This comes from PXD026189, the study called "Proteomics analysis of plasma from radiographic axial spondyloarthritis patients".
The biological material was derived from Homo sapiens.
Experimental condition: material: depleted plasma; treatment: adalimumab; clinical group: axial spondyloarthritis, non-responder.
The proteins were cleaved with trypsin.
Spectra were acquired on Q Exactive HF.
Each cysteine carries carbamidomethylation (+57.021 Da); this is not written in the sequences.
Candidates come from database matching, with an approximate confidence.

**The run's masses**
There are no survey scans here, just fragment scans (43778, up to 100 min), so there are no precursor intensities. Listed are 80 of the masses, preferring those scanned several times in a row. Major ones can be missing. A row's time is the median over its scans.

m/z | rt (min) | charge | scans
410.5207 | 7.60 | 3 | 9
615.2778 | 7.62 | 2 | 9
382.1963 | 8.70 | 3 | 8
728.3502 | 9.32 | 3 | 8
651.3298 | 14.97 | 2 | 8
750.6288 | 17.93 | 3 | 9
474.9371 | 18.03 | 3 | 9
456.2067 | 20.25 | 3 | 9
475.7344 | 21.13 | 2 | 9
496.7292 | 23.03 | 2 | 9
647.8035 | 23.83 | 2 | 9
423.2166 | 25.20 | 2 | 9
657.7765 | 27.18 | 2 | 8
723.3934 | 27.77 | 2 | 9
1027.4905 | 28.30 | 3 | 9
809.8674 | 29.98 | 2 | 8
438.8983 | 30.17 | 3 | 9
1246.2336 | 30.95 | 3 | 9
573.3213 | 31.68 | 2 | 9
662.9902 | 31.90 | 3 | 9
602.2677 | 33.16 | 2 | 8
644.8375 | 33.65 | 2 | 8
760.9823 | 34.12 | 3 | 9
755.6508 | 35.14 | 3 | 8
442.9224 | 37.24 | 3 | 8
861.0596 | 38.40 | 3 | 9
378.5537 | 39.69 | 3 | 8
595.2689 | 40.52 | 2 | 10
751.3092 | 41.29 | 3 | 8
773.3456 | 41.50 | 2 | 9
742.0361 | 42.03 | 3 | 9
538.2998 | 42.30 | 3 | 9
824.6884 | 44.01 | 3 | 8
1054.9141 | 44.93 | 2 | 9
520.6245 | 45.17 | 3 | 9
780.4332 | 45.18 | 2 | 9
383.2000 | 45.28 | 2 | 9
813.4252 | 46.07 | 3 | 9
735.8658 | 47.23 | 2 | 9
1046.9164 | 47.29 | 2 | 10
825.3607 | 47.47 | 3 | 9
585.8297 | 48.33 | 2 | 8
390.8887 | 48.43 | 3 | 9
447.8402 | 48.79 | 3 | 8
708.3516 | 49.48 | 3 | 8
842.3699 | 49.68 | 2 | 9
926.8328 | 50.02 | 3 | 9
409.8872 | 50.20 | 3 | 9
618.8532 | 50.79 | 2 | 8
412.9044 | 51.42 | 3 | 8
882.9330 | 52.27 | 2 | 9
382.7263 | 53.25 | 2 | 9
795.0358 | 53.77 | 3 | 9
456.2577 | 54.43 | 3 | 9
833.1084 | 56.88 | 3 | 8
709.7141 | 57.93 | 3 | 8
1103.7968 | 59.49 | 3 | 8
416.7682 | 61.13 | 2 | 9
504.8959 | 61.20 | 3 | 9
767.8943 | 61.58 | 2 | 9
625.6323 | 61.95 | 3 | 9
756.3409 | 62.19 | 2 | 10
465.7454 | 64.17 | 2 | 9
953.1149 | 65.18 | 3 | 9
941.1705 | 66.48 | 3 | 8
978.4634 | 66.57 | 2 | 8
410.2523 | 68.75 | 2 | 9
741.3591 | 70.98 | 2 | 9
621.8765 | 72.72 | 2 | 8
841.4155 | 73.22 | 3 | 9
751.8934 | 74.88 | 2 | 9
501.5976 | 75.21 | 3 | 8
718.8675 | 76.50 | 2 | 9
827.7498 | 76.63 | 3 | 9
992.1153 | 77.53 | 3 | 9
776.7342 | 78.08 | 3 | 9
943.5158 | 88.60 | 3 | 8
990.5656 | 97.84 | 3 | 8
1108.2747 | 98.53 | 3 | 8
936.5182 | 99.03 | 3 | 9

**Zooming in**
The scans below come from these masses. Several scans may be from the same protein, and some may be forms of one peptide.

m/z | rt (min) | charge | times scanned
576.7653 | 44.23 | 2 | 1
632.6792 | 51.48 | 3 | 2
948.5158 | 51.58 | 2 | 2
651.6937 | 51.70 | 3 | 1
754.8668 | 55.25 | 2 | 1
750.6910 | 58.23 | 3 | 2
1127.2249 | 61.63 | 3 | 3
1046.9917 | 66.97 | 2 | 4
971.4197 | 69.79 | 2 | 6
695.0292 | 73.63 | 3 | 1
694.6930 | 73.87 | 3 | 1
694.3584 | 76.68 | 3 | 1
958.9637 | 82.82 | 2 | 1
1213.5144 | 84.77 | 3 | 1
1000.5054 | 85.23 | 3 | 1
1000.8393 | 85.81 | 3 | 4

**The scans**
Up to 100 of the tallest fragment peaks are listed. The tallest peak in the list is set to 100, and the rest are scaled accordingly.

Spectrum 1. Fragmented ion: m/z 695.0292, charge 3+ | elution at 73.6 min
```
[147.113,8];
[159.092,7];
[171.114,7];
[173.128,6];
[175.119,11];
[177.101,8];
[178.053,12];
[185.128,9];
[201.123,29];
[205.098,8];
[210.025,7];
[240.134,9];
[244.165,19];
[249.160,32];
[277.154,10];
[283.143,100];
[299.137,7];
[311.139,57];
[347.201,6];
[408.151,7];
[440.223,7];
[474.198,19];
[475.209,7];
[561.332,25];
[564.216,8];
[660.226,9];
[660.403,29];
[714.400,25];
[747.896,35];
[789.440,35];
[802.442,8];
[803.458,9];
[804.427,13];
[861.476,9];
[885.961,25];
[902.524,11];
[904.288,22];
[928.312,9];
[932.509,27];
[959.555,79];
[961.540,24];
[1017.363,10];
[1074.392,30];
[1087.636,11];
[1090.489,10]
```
Explained peaks:
y1	175.119
y3	347.201
y5	561.332
y6	660.403
y7	789.440
y8	902.524
y9	959.555
y10	1087.636
y13++	747.896
y14++	804.427
y15++	885.961
b2	311.139
b3	474.198
a2	283.143
int. GL	171.114
int. VT-CO	173.128
int. VT	201.123
int. YI-CO	249.160
int. YI	277.154
Likeliest peptide: FYYIYN(deam)EKGLEVTITAR picked at isotope +2
How sure: 90%
From: Complement C3 (C3, P01024)

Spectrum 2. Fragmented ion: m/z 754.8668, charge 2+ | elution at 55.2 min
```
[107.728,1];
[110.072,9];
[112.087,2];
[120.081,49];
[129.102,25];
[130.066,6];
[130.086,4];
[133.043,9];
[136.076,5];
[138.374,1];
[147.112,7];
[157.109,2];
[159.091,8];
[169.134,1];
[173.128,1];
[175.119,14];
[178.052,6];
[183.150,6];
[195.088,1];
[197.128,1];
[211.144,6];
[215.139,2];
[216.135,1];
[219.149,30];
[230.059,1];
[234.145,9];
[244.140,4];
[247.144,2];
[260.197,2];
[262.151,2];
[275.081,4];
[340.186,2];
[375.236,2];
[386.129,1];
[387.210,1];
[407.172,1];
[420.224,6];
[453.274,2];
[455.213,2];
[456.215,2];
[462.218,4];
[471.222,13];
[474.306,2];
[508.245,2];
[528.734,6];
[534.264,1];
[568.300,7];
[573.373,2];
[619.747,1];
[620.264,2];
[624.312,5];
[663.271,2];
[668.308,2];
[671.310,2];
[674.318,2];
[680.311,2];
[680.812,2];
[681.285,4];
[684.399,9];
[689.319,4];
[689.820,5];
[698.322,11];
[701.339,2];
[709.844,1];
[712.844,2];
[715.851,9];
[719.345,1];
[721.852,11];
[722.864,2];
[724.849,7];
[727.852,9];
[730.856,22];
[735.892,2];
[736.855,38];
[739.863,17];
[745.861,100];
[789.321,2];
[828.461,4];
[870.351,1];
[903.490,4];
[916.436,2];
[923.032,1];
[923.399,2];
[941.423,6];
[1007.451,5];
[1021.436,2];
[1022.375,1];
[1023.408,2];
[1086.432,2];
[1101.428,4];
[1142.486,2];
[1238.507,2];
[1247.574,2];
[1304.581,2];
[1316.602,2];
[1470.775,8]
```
Explained peaks:
y1	175.119
y2	262.151
y3	375.236
y4	474.306
y5	573.373
y9	941.423
y9++	471.222
y10++	528.734
y13++	698.322
b2	211.144
b4	453.274
b5	568.300
b12	1247.574
y1-H2O	157.109
y2-H2O	244.140
y9-H2O++	462.218
y13-H2O++	689.319
y13-NH3++	689.820
b13-H2O	1316.602
a2	183.150
prec-H2O++	745.861
int. PIE	340.186
int. PIED	455.213
immonium R-NH3	112.087
Likeliest peptide: IPIEDGSGEVVLSR, carrying a calcium ion in place of two protons (+37.947 Da) at an undetermined site
How sure: 90%
From: Complement C3 (C3, P01024)

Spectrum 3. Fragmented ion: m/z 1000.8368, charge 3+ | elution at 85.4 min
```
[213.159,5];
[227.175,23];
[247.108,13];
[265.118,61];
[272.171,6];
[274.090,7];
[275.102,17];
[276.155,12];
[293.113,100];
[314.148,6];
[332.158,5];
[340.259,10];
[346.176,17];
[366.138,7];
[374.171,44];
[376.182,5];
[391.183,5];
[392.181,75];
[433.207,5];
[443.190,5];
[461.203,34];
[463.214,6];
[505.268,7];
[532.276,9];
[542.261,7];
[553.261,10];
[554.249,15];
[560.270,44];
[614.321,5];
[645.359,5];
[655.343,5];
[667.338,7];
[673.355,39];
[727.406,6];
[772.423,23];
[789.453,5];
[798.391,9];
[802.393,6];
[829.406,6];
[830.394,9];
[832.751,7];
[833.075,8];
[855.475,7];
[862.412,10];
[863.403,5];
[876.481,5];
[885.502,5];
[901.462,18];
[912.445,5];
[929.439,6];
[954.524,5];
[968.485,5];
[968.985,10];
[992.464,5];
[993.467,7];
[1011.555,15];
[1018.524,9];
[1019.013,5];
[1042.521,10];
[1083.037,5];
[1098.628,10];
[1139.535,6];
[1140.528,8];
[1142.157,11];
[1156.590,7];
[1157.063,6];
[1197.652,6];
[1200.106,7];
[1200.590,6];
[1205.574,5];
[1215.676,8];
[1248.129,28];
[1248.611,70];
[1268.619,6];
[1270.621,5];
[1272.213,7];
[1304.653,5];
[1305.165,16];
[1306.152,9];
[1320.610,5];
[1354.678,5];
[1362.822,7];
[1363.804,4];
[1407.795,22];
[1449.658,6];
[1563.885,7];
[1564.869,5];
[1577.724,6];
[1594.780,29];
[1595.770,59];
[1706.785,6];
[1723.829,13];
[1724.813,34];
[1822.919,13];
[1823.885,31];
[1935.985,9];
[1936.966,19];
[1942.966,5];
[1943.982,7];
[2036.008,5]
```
Explained peaks:
y2	276.155
y3	391.183
y4	554.249
y5	667.338
y6	830.394
y7	993.467
y8	1140.528
y9	1268.619
y12	1595.770
y12++	798.391
y13	1724.813
y14	1823.885
y14++	912.445
y15	1936.966
y15++	968.985
y16	2036.008
y16++	1018.524
y17++	1083.037
y18++	1156.590
y19++	1200.106
y20++	1248.611
y21++	1305.165
y22++	1354.678
b2	293.113
b3	392.181
b4	505.268
y13-H2O	1706.785
b2-H2O	275.102
b3-H2O	374.171
a2	265.118
int. VL	213.159
int. PSFE	461.203
int. PSFEV	560.270
int. PSFEVI	673.355
Likeliest peptide: EYVLPSFEVIVEPTEKFYYIYN(deam)EK
How sure: 98%
From: Complement C3 (C3, P01024)

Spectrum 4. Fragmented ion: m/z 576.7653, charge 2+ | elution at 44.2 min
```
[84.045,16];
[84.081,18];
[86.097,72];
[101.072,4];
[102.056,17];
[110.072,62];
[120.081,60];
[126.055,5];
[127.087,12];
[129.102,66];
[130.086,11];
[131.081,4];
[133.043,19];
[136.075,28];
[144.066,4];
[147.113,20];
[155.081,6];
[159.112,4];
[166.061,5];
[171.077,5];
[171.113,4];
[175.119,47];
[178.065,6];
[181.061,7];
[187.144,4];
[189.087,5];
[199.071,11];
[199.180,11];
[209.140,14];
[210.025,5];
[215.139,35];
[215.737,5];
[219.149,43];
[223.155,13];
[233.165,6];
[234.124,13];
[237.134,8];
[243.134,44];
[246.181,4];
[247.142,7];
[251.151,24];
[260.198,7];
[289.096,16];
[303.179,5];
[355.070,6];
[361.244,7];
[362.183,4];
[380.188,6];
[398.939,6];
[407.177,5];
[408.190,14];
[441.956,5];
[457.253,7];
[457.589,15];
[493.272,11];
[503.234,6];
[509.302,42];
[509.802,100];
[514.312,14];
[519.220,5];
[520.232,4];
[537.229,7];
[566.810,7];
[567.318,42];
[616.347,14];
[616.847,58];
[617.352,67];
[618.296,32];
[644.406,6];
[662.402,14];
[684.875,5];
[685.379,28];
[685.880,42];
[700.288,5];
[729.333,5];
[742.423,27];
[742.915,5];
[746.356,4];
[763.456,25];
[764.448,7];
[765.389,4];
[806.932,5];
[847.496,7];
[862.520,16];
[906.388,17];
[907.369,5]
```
Explained peaks:
y1	175.119
y2	303.179
y4	618.296
y5	746.356
y6	906.388
b2	247.142
b3	407.177
y3-H2O	503.234
y5-NH3	729.333
a2	219.149
immonium Q-NH3	84.045
immonium Q	101.072
immonium F	120.081
immonium C(cam)	133.043
Likeliest peptide: VFCQPW(diox)QR
How sure: 65%
From: Complement factor I (CFI, P05156), if the peptide is right

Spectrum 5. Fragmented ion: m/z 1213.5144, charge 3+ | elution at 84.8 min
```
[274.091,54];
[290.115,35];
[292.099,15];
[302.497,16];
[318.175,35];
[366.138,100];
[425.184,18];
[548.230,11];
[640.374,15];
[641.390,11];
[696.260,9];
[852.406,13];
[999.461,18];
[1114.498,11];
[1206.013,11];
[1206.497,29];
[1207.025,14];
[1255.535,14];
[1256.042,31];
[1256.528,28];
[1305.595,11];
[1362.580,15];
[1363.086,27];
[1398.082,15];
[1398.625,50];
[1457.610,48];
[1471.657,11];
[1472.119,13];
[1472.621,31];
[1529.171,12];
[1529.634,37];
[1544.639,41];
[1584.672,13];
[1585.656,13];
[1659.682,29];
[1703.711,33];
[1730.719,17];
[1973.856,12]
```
Explained peaks:
y3	318.175
y7	852.406
y8	999.461
y9	1114.498
y12	1457.610
y13	1544.639
y14	1659.682
y15	1730.719
y20++	1206.497
y21++	1256.042
y23++	1363.086
y24++	1398.625
y25++	1472.119
y26++	1529.634
y29++	1703.711
b3	290.115
b6	696.260
y27-H2O++	1584.672
y25++ isotope	1472.621
Likeliest peptide: TMGYQDFADVVCYTQ(deam)KADSPMDDFFQCVNGK
How sure: 55%
Close rivals: TMGYQDFADVVCYTQKADSPMDDFFQCVNGK picked at isotope +1 (25%)
A deamidated peptide is hard to tell from a heavier isotope of the unmodified one.
From: Complement factor I (CFI, P05156), if the peptide is right

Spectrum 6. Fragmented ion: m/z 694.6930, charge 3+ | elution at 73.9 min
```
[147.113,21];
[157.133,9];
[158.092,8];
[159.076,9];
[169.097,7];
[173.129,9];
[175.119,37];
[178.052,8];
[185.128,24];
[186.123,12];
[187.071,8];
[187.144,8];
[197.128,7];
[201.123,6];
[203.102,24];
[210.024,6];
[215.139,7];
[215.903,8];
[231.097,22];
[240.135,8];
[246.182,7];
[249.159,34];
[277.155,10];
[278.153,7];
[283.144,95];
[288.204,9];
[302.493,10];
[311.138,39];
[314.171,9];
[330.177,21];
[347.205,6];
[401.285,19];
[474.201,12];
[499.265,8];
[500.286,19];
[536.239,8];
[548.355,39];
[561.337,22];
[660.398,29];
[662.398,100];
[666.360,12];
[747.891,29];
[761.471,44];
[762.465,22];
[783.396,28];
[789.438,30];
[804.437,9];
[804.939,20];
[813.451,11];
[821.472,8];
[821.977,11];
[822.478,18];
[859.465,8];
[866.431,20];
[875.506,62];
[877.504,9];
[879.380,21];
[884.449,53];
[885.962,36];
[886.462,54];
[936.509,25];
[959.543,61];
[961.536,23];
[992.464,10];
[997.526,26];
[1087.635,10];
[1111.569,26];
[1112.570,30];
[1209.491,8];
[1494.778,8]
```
Explained peaks:
y1	175.119
y3	347.205
y5	561.337
y6	660.398
y7	789.438
y9	959.543
y10	1087.635
y12++	666.360
y13	1494.778
y13++	747.891
y14++	804.437
y15++	885.962
b2	311.138
b3	474.201
y1-NH3	158.092
y3-NH3	330.177
a2	283.144
y14++ isotope	804.939
y15++ isotope	886.462
Likeliest peptide: FYYIYN(deam)EKGLEVTITAR picked at isotope +1
How sure: 90%
From: Complement C3 (C3, P01024)

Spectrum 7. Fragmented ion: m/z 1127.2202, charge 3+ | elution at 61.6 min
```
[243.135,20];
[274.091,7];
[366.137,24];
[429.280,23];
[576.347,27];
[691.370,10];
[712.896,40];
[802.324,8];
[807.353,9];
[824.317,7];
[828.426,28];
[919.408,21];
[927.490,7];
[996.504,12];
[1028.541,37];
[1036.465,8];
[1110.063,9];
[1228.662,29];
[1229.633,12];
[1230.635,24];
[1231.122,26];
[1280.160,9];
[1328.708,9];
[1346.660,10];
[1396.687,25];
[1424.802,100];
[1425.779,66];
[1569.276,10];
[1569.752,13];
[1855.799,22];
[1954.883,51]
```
Explained peaks:
y4	429.280
y5	576.347
y6	691.370
y7	828.426
y8	927.490
y9	1028.541
y11	1228.662
y13	1424.802
y13++	712.896
y23++	1230.635
y24++	1280.160
b2	243.135
b8	919.408
b17	1855.799
b18	1954.883
y19-H2O++	996.504
b7-H2O	802.324
Likeliest peptide: LESEETMVLEAHDAQGDVPVTVTVHDFPGKK picked at isotope +1
How sure: 80%
Close rivals: LESEETMVLEAHDAQ(deam)GDVPVTVTVHDFPGKK (10%)
A deamidated peptide is hard to tell from a heavier isotope of the unmodified one.
From: Complement C3 (C3, P01024)

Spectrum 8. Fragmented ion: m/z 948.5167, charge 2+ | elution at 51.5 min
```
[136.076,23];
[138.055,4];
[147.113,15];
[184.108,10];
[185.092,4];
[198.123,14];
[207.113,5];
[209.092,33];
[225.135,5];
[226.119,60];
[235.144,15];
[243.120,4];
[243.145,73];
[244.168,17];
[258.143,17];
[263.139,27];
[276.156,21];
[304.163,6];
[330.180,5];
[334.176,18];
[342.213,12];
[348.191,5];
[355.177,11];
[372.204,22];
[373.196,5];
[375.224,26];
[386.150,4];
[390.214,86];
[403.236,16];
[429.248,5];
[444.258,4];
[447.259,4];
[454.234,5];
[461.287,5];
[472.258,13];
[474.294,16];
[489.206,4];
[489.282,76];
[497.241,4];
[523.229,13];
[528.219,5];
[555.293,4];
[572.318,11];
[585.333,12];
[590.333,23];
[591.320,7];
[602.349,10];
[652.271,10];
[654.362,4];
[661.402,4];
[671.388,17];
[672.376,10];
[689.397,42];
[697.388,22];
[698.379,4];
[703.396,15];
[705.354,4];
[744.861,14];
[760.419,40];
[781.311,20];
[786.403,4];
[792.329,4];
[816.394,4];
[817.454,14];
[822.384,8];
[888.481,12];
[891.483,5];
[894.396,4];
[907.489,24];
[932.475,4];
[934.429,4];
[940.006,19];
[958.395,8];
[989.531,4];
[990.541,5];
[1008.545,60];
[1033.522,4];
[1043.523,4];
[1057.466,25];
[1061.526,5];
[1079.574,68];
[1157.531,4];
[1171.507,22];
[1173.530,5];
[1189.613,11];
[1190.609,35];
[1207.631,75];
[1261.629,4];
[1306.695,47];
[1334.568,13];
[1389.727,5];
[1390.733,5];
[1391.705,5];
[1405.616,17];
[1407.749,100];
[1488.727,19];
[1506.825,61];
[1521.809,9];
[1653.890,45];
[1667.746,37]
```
Explained peaks:
y1	147.113
y2	276.156
y3	375.224
y4	474.294
y5	602.349
y6	703.396
y7	760.419
y8	907.489
y9	1008.545
y10	1079.574
y11	1207.631
y12	1306.695
y13	1407.749
y14	1506.825
y15	1653.890
y16++	891.483
b2	243.145
b3	390.214
b4	489.282
b5	590.333
b6	689.397
b7	817.454
b9	989.531
b14	1521.809
y2-H2O	258.143
y11-H2O	1189.613
y11-NH3	1190.609
y13-H2O	1389.727
y13-NH3	1390.733
b2-H2O	225.135
b2-NH3	226.119
b3-H2O	372.204
b4-NH3	472.258
b5-H2O	572.318
b6-H2O	671.388
b6-NH3	672.376
a4	461.287
a6	661.402
prec-NH3++	940.006
int. FVT-H2O	330.180
int. FVT	348.191
int. FVTV	447.259
b9 isotope	990.541
Likeliest peptide: NKFVTVQATFGTQVVEK
How sure: 99%
From: Complement C3 (C3, P01024)

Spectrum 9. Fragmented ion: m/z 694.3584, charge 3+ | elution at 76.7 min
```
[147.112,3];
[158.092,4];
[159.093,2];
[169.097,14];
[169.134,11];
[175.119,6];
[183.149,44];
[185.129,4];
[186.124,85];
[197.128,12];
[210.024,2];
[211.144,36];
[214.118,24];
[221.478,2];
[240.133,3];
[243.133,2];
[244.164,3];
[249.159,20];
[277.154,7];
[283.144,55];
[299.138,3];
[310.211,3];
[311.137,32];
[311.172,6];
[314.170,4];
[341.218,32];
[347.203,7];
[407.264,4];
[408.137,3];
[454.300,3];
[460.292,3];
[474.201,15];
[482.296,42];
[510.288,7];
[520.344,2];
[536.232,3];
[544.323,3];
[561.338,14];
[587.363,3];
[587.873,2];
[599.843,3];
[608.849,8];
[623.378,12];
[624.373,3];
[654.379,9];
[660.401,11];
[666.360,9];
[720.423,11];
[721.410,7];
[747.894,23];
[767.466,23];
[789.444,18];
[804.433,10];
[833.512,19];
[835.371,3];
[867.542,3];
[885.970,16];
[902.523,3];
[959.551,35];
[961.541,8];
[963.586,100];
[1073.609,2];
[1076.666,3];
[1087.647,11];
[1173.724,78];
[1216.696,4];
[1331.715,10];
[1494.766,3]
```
Explained peaks:
y1	175.119
y3	347.203
y4	460.292
y5	561.338
y6	660.401
y7	789.444
y8	902.523
y9	959.551
y10	1087.647
y10++	544.323
y11	1216.696
y11++	608.849
y12	1331.715
y12++	666.360
y13	1494.766
y13++	747.894
y14++	804.433
y15++	885.970
b2	311.137
b3	474.201
y1-NH3	158.092
y11-H2O++	599.843
a2	283.144
int. YN(deam)E	408.137
int. YN(deam)EK	536.232
Likeliest peptide: FYYIYN(deam)EKGLEVTITAR
How sure: 99%
From: Complement C3 (C3, P01024)

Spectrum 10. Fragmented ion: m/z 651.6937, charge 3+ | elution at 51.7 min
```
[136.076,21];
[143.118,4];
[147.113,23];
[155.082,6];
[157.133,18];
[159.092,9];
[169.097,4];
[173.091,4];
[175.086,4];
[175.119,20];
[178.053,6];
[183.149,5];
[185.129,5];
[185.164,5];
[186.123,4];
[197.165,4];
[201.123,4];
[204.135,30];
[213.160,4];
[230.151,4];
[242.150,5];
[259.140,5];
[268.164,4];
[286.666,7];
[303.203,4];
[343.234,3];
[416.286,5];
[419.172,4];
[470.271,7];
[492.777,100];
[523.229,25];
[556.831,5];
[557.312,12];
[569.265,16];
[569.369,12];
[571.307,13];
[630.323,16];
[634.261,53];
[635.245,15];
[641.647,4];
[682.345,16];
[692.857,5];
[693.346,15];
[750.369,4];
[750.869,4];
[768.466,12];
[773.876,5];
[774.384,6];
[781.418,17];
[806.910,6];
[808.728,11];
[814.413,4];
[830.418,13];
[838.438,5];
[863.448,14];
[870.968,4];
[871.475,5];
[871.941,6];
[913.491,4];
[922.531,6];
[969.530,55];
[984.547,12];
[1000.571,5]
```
Explained peaks:
y1	147.113
y2	204.135
y3	303.203
y4	416.286
y9	984.547
y9++	492.777
y13++	692.857
y14++	750.369
y15++	806.910
y16++	863.448
b5	569.369
b9	969.530
y2-H2O	186.123
int. PRAED	569.265
y14++ isotope	750.869
Likeliest peptide: KVLLDGVQ(deam)N(deam)PRAEDLVGK
How sure: 95%
From: Complement C3 (C3, P01024)

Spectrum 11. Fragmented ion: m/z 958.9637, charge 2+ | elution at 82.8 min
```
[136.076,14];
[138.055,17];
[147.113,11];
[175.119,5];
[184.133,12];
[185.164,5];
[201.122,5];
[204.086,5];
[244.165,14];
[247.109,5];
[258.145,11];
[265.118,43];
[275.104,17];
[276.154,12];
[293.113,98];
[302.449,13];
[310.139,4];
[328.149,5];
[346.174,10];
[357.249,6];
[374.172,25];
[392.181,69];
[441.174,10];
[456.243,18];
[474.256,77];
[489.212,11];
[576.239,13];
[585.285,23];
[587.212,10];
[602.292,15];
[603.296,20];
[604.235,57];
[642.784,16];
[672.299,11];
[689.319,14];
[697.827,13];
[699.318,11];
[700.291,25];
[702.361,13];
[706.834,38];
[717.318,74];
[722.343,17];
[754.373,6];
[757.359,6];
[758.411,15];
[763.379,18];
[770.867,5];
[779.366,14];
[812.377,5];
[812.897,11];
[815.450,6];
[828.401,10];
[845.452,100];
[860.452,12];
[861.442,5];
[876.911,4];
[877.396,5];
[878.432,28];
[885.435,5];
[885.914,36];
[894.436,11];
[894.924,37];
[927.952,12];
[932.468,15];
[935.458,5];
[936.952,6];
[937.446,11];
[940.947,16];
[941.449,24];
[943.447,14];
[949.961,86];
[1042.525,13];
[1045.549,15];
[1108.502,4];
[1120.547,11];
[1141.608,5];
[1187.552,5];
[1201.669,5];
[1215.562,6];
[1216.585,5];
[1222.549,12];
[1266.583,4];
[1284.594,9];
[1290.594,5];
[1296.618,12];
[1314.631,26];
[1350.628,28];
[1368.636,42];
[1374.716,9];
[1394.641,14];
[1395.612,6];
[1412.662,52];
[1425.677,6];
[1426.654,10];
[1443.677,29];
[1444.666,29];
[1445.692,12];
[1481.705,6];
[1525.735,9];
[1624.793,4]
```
Against scan 3, the neutral mass is about 1083.58 Da lighter. Shared peaks include scan 3's b2, b3 and y2. Moved by the same mass, divided by the ion's charge: scan 3's y20++ to 706.834 (y12++ here), y21++ to 763.379 (y13++ here), y22++ to 812.897 (y14++ here).
Explained peaks:
y1	147.113
y2	276.154
y4	474.256
y5	603.296
y6	702.361
y7	815.450
y12	1412.662
y12++	706.834
y13	1525.735
y13++	763.379
y14	1624.793
y14++	812.897
y15++	894.436
b2	293.113
b3	392.181
b10	1215.562
b11	1314.631
b12	1443.677
y2-H2O	258.145
y4-H2O	456.243
y5-H2O	585.285
y12-H2O	1394.641
y12-NH3	1395.612
y12-H2O++	697.827
y13-H2O++	754.373
y15-H2O++	885.435
y15-NH3++	885.914
b2-H2O	275.104
b3-H2O	374.172
b11-H2O	1296.618
b12-H2O	1425.677
a2	265.118
prec-H2O++	949.961
int. EPT-H2O	310.139
int. EPT	328.149
immonium Y	136.076
Likeliest peptide: EYVLPSFEVIVEPTEK + a calcium ion in place of two protons (+37.947 Da) (site open)
How sure: 90%
From: Complement C3 (C3, P01024)

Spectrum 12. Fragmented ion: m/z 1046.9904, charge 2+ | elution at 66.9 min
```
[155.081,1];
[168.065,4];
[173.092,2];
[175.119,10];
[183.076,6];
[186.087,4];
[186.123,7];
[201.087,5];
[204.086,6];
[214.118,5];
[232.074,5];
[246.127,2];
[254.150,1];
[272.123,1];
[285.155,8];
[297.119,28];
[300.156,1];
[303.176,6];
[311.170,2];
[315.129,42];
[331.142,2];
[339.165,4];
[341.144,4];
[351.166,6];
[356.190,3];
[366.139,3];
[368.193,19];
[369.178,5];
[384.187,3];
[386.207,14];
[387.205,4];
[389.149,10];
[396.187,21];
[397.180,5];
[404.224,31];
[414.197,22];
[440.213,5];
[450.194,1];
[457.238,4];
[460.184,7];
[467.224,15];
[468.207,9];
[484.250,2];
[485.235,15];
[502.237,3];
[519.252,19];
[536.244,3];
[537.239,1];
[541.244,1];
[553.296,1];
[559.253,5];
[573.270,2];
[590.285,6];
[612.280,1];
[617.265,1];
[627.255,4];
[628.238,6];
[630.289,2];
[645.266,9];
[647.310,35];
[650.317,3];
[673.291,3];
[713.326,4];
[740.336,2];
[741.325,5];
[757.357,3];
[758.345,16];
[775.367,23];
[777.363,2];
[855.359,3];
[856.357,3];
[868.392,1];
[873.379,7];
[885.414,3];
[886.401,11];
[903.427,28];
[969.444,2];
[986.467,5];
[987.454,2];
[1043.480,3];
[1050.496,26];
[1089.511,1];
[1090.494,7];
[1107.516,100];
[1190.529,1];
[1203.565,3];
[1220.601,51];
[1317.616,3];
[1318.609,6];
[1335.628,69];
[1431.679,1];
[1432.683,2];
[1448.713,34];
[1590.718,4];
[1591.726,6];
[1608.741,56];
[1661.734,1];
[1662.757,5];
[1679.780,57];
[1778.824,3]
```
Explained peaks:
y1	175.119
y2	303.176
y3	404.224
y4	519.252
y5	590.285
y6	647.310
y7	775.367
y8	903.427
y9	1050.496
y10	1107.516
y11	1220.601
y12	1335.628
y13	1448.713
y14	1608.741
y15	1679.780
b2	201.087
b3	315.129
b4	414.197
b5	485.235
b6	645.266
b7	758.345
b8	873.379
b9	986.467
b10	1043.480
b12	1318.609
y6-NH3	630.289
y7-H2O	757.357
y8-H2O	885.414
y8-NH3	886.401
y10-H2O	1089.511
y10-NH3	1090.494
y11-NH3	1203.565
y12-H2O	1317.616
y13-NH3	1431.679
y14-H2O	1590.718
y14-NH3	1591.726
y15-NH3	1662.757
b2-H2O	183.076
b3-H2O	297.119
b4-H2O	396.187
b5-H2O	467.224
b5-NH3	468.207
b6-H2O	627.255
b6-NH3	628.238
b7-H2O	740.336
b7-NH3	741.325
b8-H2O	855.359
b8-NH3	856.357
a2	173.092
a5	457.238
int. AN	186.087
int. NV-CO	186.123
int. NV	214.118
int. AC	232.074
int. ANV	285.155
int. VAC	331.142
int. ANVA	356.190
int. CLD	389.149
int. ACLD	460.184
y13-NH3 isotope	1432.683
Likeliest peptide: EANVACLDLGFQQGADTQR
How sure: 99%
From: Complement factor I (CFI, P05156)

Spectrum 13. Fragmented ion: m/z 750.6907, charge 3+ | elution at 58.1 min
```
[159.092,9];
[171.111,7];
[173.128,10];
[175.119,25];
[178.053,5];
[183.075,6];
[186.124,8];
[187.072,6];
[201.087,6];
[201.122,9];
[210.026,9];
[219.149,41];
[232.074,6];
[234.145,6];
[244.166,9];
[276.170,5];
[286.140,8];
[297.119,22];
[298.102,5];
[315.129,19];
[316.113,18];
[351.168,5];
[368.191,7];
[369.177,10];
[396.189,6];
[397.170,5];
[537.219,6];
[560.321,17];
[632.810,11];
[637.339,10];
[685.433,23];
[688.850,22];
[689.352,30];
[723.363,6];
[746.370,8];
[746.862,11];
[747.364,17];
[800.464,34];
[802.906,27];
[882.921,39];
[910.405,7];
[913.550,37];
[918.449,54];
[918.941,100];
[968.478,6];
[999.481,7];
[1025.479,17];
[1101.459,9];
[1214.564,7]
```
Explained peaks:
y1	175.119
y4	560.321
y11++	632.810
y12++	689.352
y13++	746.862
y16++	918.941
y17++	968.478
y18++	1025.479
b2	201.087
b3	315.129
b2-H2O	183.075
b3-H2O	297.119
b3-NH3	298.102
b4-H2O	396.189
b4-NH3	397.170
int. DLG	286.140
y13++ isotope	747.364
Likeliest peptide: EANVACLDLGFQ(deam)QGADTQRR
How sure: 25%
Close rivals: EANVACLDLGFQQ(deam)GADTQRR (25%); EANVACLDLGFQQGADTQ(deam)RR (10%); EANVACLDLGFQQGADTQRR picked at isotope +1 (10%)
From: Complement factor I (CFI, P05156), if the peptide is right

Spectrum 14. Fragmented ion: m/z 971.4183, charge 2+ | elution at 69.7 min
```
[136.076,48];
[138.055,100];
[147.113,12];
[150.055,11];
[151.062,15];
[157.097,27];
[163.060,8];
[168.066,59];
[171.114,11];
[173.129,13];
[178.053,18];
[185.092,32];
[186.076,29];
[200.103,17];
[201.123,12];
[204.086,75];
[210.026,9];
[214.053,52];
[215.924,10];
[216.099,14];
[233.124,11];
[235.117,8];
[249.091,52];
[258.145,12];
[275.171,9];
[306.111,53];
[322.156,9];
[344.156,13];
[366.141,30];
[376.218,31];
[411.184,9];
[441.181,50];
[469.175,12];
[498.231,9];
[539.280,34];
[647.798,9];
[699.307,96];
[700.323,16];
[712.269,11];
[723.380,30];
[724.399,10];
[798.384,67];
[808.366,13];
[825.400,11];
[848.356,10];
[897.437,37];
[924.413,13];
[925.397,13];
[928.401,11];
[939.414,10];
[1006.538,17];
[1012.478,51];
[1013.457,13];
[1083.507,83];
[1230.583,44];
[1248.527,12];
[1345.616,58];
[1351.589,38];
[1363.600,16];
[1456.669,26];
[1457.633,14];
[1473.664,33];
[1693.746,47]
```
Explained peaks:
y1	147.113
y2	275.171
y3	376.218
y4	539.280
y5	699.307
y6	798.384
y7	897.437
y8	1012.478
y9	1083.507
y10	1230.583
y11	1345.616
y12	1473.664
y14	1693.746
b2	249.091
b3	306.111
b4	469.175
b6	712.269
y2-NH3	258.145
y8-NH3++	498.231
y12-NH3	1456.669
b2-CH4SO	185.092
a4	441.181
immonium Y	136.076
Likeliest peptide: TM(ox)GYQDFADVVCYTQK
How sure: 99%
From: Complement factor I (CFI, P05156)

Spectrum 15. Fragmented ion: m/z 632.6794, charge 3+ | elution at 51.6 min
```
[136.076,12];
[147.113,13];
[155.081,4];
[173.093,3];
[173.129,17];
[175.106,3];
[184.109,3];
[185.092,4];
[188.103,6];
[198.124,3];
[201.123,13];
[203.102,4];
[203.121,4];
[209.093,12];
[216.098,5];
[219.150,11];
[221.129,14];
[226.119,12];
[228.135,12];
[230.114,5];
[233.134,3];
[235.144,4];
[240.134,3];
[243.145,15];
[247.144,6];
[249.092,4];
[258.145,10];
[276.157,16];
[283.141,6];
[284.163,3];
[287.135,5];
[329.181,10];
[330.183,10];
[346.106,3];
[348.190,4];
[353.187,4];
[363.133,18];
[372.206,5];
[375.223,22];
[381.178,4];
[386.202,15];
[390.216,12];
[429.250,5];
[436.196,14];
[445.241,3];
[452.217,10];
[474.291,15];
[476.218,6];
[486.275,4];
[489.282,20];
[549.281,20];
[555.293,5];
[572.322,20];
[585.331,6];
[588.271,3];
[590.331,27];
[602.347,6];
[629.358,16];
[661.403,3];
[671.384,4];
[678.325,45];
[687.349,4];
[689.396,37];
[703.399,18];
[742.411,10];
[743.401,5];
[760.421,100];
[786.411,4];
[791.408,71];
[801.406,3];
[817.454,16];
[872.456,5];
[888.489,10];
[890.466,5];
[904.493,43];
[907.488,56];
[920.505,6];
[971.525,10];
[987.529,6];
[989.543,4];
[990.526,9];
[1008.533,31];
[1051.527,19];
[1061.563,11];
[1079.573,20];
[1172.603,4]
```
Same neutral mass as scan 8, at another charge and at about the same time. Shared peaks include that scan's y3, y4, y5, y6, y7, y8, y9 and y10.
Explained peaks:
y1	147.113
y2	276.157
y3	375.223
y4	474.291
y5	602.347
y6	703.399
y7	760.421
y8	907.488
y9	1008.533
y10	1079.573
b2	243.145
b3	390.216
b4	489.282
b5	590.331
b6	689.396
b7	817.454
b8	888.489
b9	989.543
y2-H2O	258.145
y5-NH3	585.331
y7-H2O	742.411
y7-NH3	743.401
y8-NH3	890.466
y8-H2O++	445.241
y9-H2O	990.526
y10-H2O	1061.563
b2-NH3	226.119
b3-H2O	372.206
b5-H2O	572.322
b6-H2O	671.384
b9-H2O	971.525
b9-H2O++	486.275
a6	661.403
int. AT-H2O	155.081
int. AT	173.093
int. VT-CO	173.129
int. VT	201.123
int. FV-CO	219.150
int. VQ	228.135
int. TQ	230.114
int. FV	247.144
int. GTQ	287.135
int. TVQ	329.181
int. FVT-H2O	330.183
int. FVT	348.190
int. GTQV	386.202
Likeliest peptide: NKFVTVQATFGTQVVEK
How sure: 99%
From: Complement C3 (C3, P01024)

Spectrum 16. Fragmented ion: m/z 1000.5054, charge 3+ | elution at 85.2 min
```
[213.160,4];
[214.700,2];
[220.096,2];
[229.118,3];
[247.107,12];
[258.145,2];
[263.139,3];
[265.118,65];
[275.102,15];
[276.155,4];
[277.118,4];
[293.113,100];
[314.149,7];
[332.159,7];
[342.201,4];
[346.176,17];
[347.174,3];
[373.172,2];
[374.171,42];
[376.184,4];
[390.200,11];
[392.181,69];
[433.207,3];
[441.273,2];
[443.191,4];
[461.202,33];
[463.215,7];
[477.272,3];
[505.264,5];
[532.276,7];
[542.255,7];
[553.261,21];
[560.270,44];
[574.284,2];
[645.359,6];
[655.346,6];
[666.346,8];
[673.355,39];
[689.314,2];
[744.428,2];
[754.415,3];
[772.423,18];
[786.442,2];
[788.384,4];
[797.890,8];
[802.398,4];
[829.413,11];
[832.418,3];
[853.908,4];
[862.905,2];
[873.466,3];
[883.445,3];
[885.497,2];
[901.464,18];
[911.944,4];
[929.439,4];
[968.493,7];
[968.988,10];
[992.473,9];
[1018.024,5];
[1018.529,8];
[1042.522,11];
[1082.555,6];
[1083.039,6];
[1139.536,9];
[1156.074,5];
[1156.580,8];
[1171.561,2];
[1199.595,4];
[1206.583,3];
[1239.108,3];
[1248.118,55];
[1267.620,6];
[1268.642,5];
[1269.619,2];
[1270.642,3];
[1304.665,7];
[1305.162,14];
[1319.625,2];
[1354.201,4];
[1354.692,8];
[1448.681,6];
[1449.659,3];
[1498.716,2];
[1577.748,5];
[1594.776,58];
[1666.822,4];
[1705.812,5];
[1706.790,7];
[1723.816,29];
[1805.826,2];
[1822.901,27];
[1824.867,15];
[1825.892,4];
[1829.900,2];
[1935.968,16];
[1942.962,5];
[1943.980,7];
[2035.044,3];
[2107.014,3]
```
Relative to scan 3, the neutral mass is about 0.99 Da lighter. Recurring here: scan 3's b2, b3, b4 and y2. Shifted by that mass: that scan's y3 to 390.200, y4 to 553.261, y5 to 666.346, y6 to 829.413, y7 to 992.473.
Explained peaks:
y2	276.155
y3	390.200
y4	553.261
y5	666.346
y6	829.413
y7	992.473
y8	1139.536
y9	1267.620
y12	1594.776
y12++	797.890
y13	1723.816
y14	1822.901
y14++	911.944
y15	1935.968
y15++	968.493
y16	2035.044
y16++	1018.024
y17++	1082.555
y18++	1156.074
y19++	1199.595
y20++	1248.118
y21++	1304.665
y22++	1354.201
b2	293.113
b3	392.181
b4	505.264
y2-H2O	258.145
y3-NH3	373.172
y12-NH3	1577.748
y13-H2O	1705.812
y13-NH3	1706.790
y13-NH3++	853.908
y20-H2O++	1239.108
b2-H2O	275.102
b3-H2O	374.171
a2	265.118
a4	477.272
int. VL	213.160
int. EV	229.118
int. YV	263.139
int. FE	277.118
int. PSF-H2O	314.149
int. PSF	332.159
int. EVI	342.201
int. FEV	376.184
int. EVIV	441.273
int. PSFE	461.202
int. SFEV	463.215
int. PSFEV	560.270
int. PSFEVI	673.355
y15++ isotope	968.988
y16++ isotope	1018.529
y18++ isotope	1156.580
y21++ isotope	1305.162
y22++ isotope	1354.692
Likeliest peptide: EYVLPSFEVIVEPTEKFYYIYNEK
How sure: 99%
From: Complement C3 (C3, P01024)

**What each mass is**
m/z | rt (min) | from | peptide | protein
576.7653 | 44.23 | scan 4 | VFCQPW(diox)QR (uncertain) | CFI, if the peptide is right
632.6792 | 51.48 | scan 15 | NKFVTVQATFGTQVVEK | C3
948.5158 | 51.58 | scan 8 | NKFVTVQATFGTQVVEK | C3
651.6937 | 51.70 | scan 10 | KVLLDGVQ(deam)N(deam)PRAEDLVGK | C3
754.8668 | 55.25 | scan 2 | IPIEDGSGEVVLSR with a calcium ion in place of two protons (+37.947 Da); the site is not settled | C3
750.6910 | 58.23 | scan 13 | EANVACLDLGFQ(deam)QGADTQRR (only a guess) | CFI, if the peptide is right
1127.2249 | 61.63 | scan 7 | LESEETMVLEAHDAQGDVPVTVTVHDFPGKK picked at isotope +1 (uncertain) | C3
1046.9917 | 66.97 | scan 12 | EANVACLDLGFQQGADTQR | CFI
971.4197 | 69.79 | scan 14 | TM(ox)GYQDFADVVCYTQK | CFI
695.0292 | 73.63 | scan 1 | FYYIYN(deam)EKGLEVTITAR picked at isotope +2 | C3
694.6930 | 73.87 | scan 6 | FYYIYN(deam)EKGLEVTITAR picked at isotope +1 | C3
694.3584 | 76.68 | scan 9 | FYYIYN(deam)EKGLEVTITAR | C3
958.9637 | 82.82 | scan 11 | EYVLPSFEVIVEPTEK and a calcium ion in place of two protons (+37.947 Da), position not fixed by the fragments | C3
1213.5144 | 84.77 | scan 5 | TMGYQDFADVVCYTQ(deam)KADSPMDDFFQCVNGK (uncertain) | CFI, if the peptide is right
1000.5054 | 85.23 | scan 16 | EYVLPSFEVIVEPTEKFYYIYNEK | C3
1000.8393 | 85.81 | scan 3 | EYVLPSFEVIVEPTEKFYYIYN(deam)EK | C3

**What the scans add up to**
- Scans 1, 2, 3, 6, 7, 8, 9, 10, 11, 15 and 16: 7 peptides of Complement C3 (C3, P01024). These scans cover residues 36-66, 103-119, 226-258 and 291-322 of its 1663 residues.
- Scans 12 and 14: 2 peptides of Complement factor I (CFI, P05156). These scans cover residues 149-167 and 203-218 of its 583 residues. Scans 4, 5 and 13 may belong here too.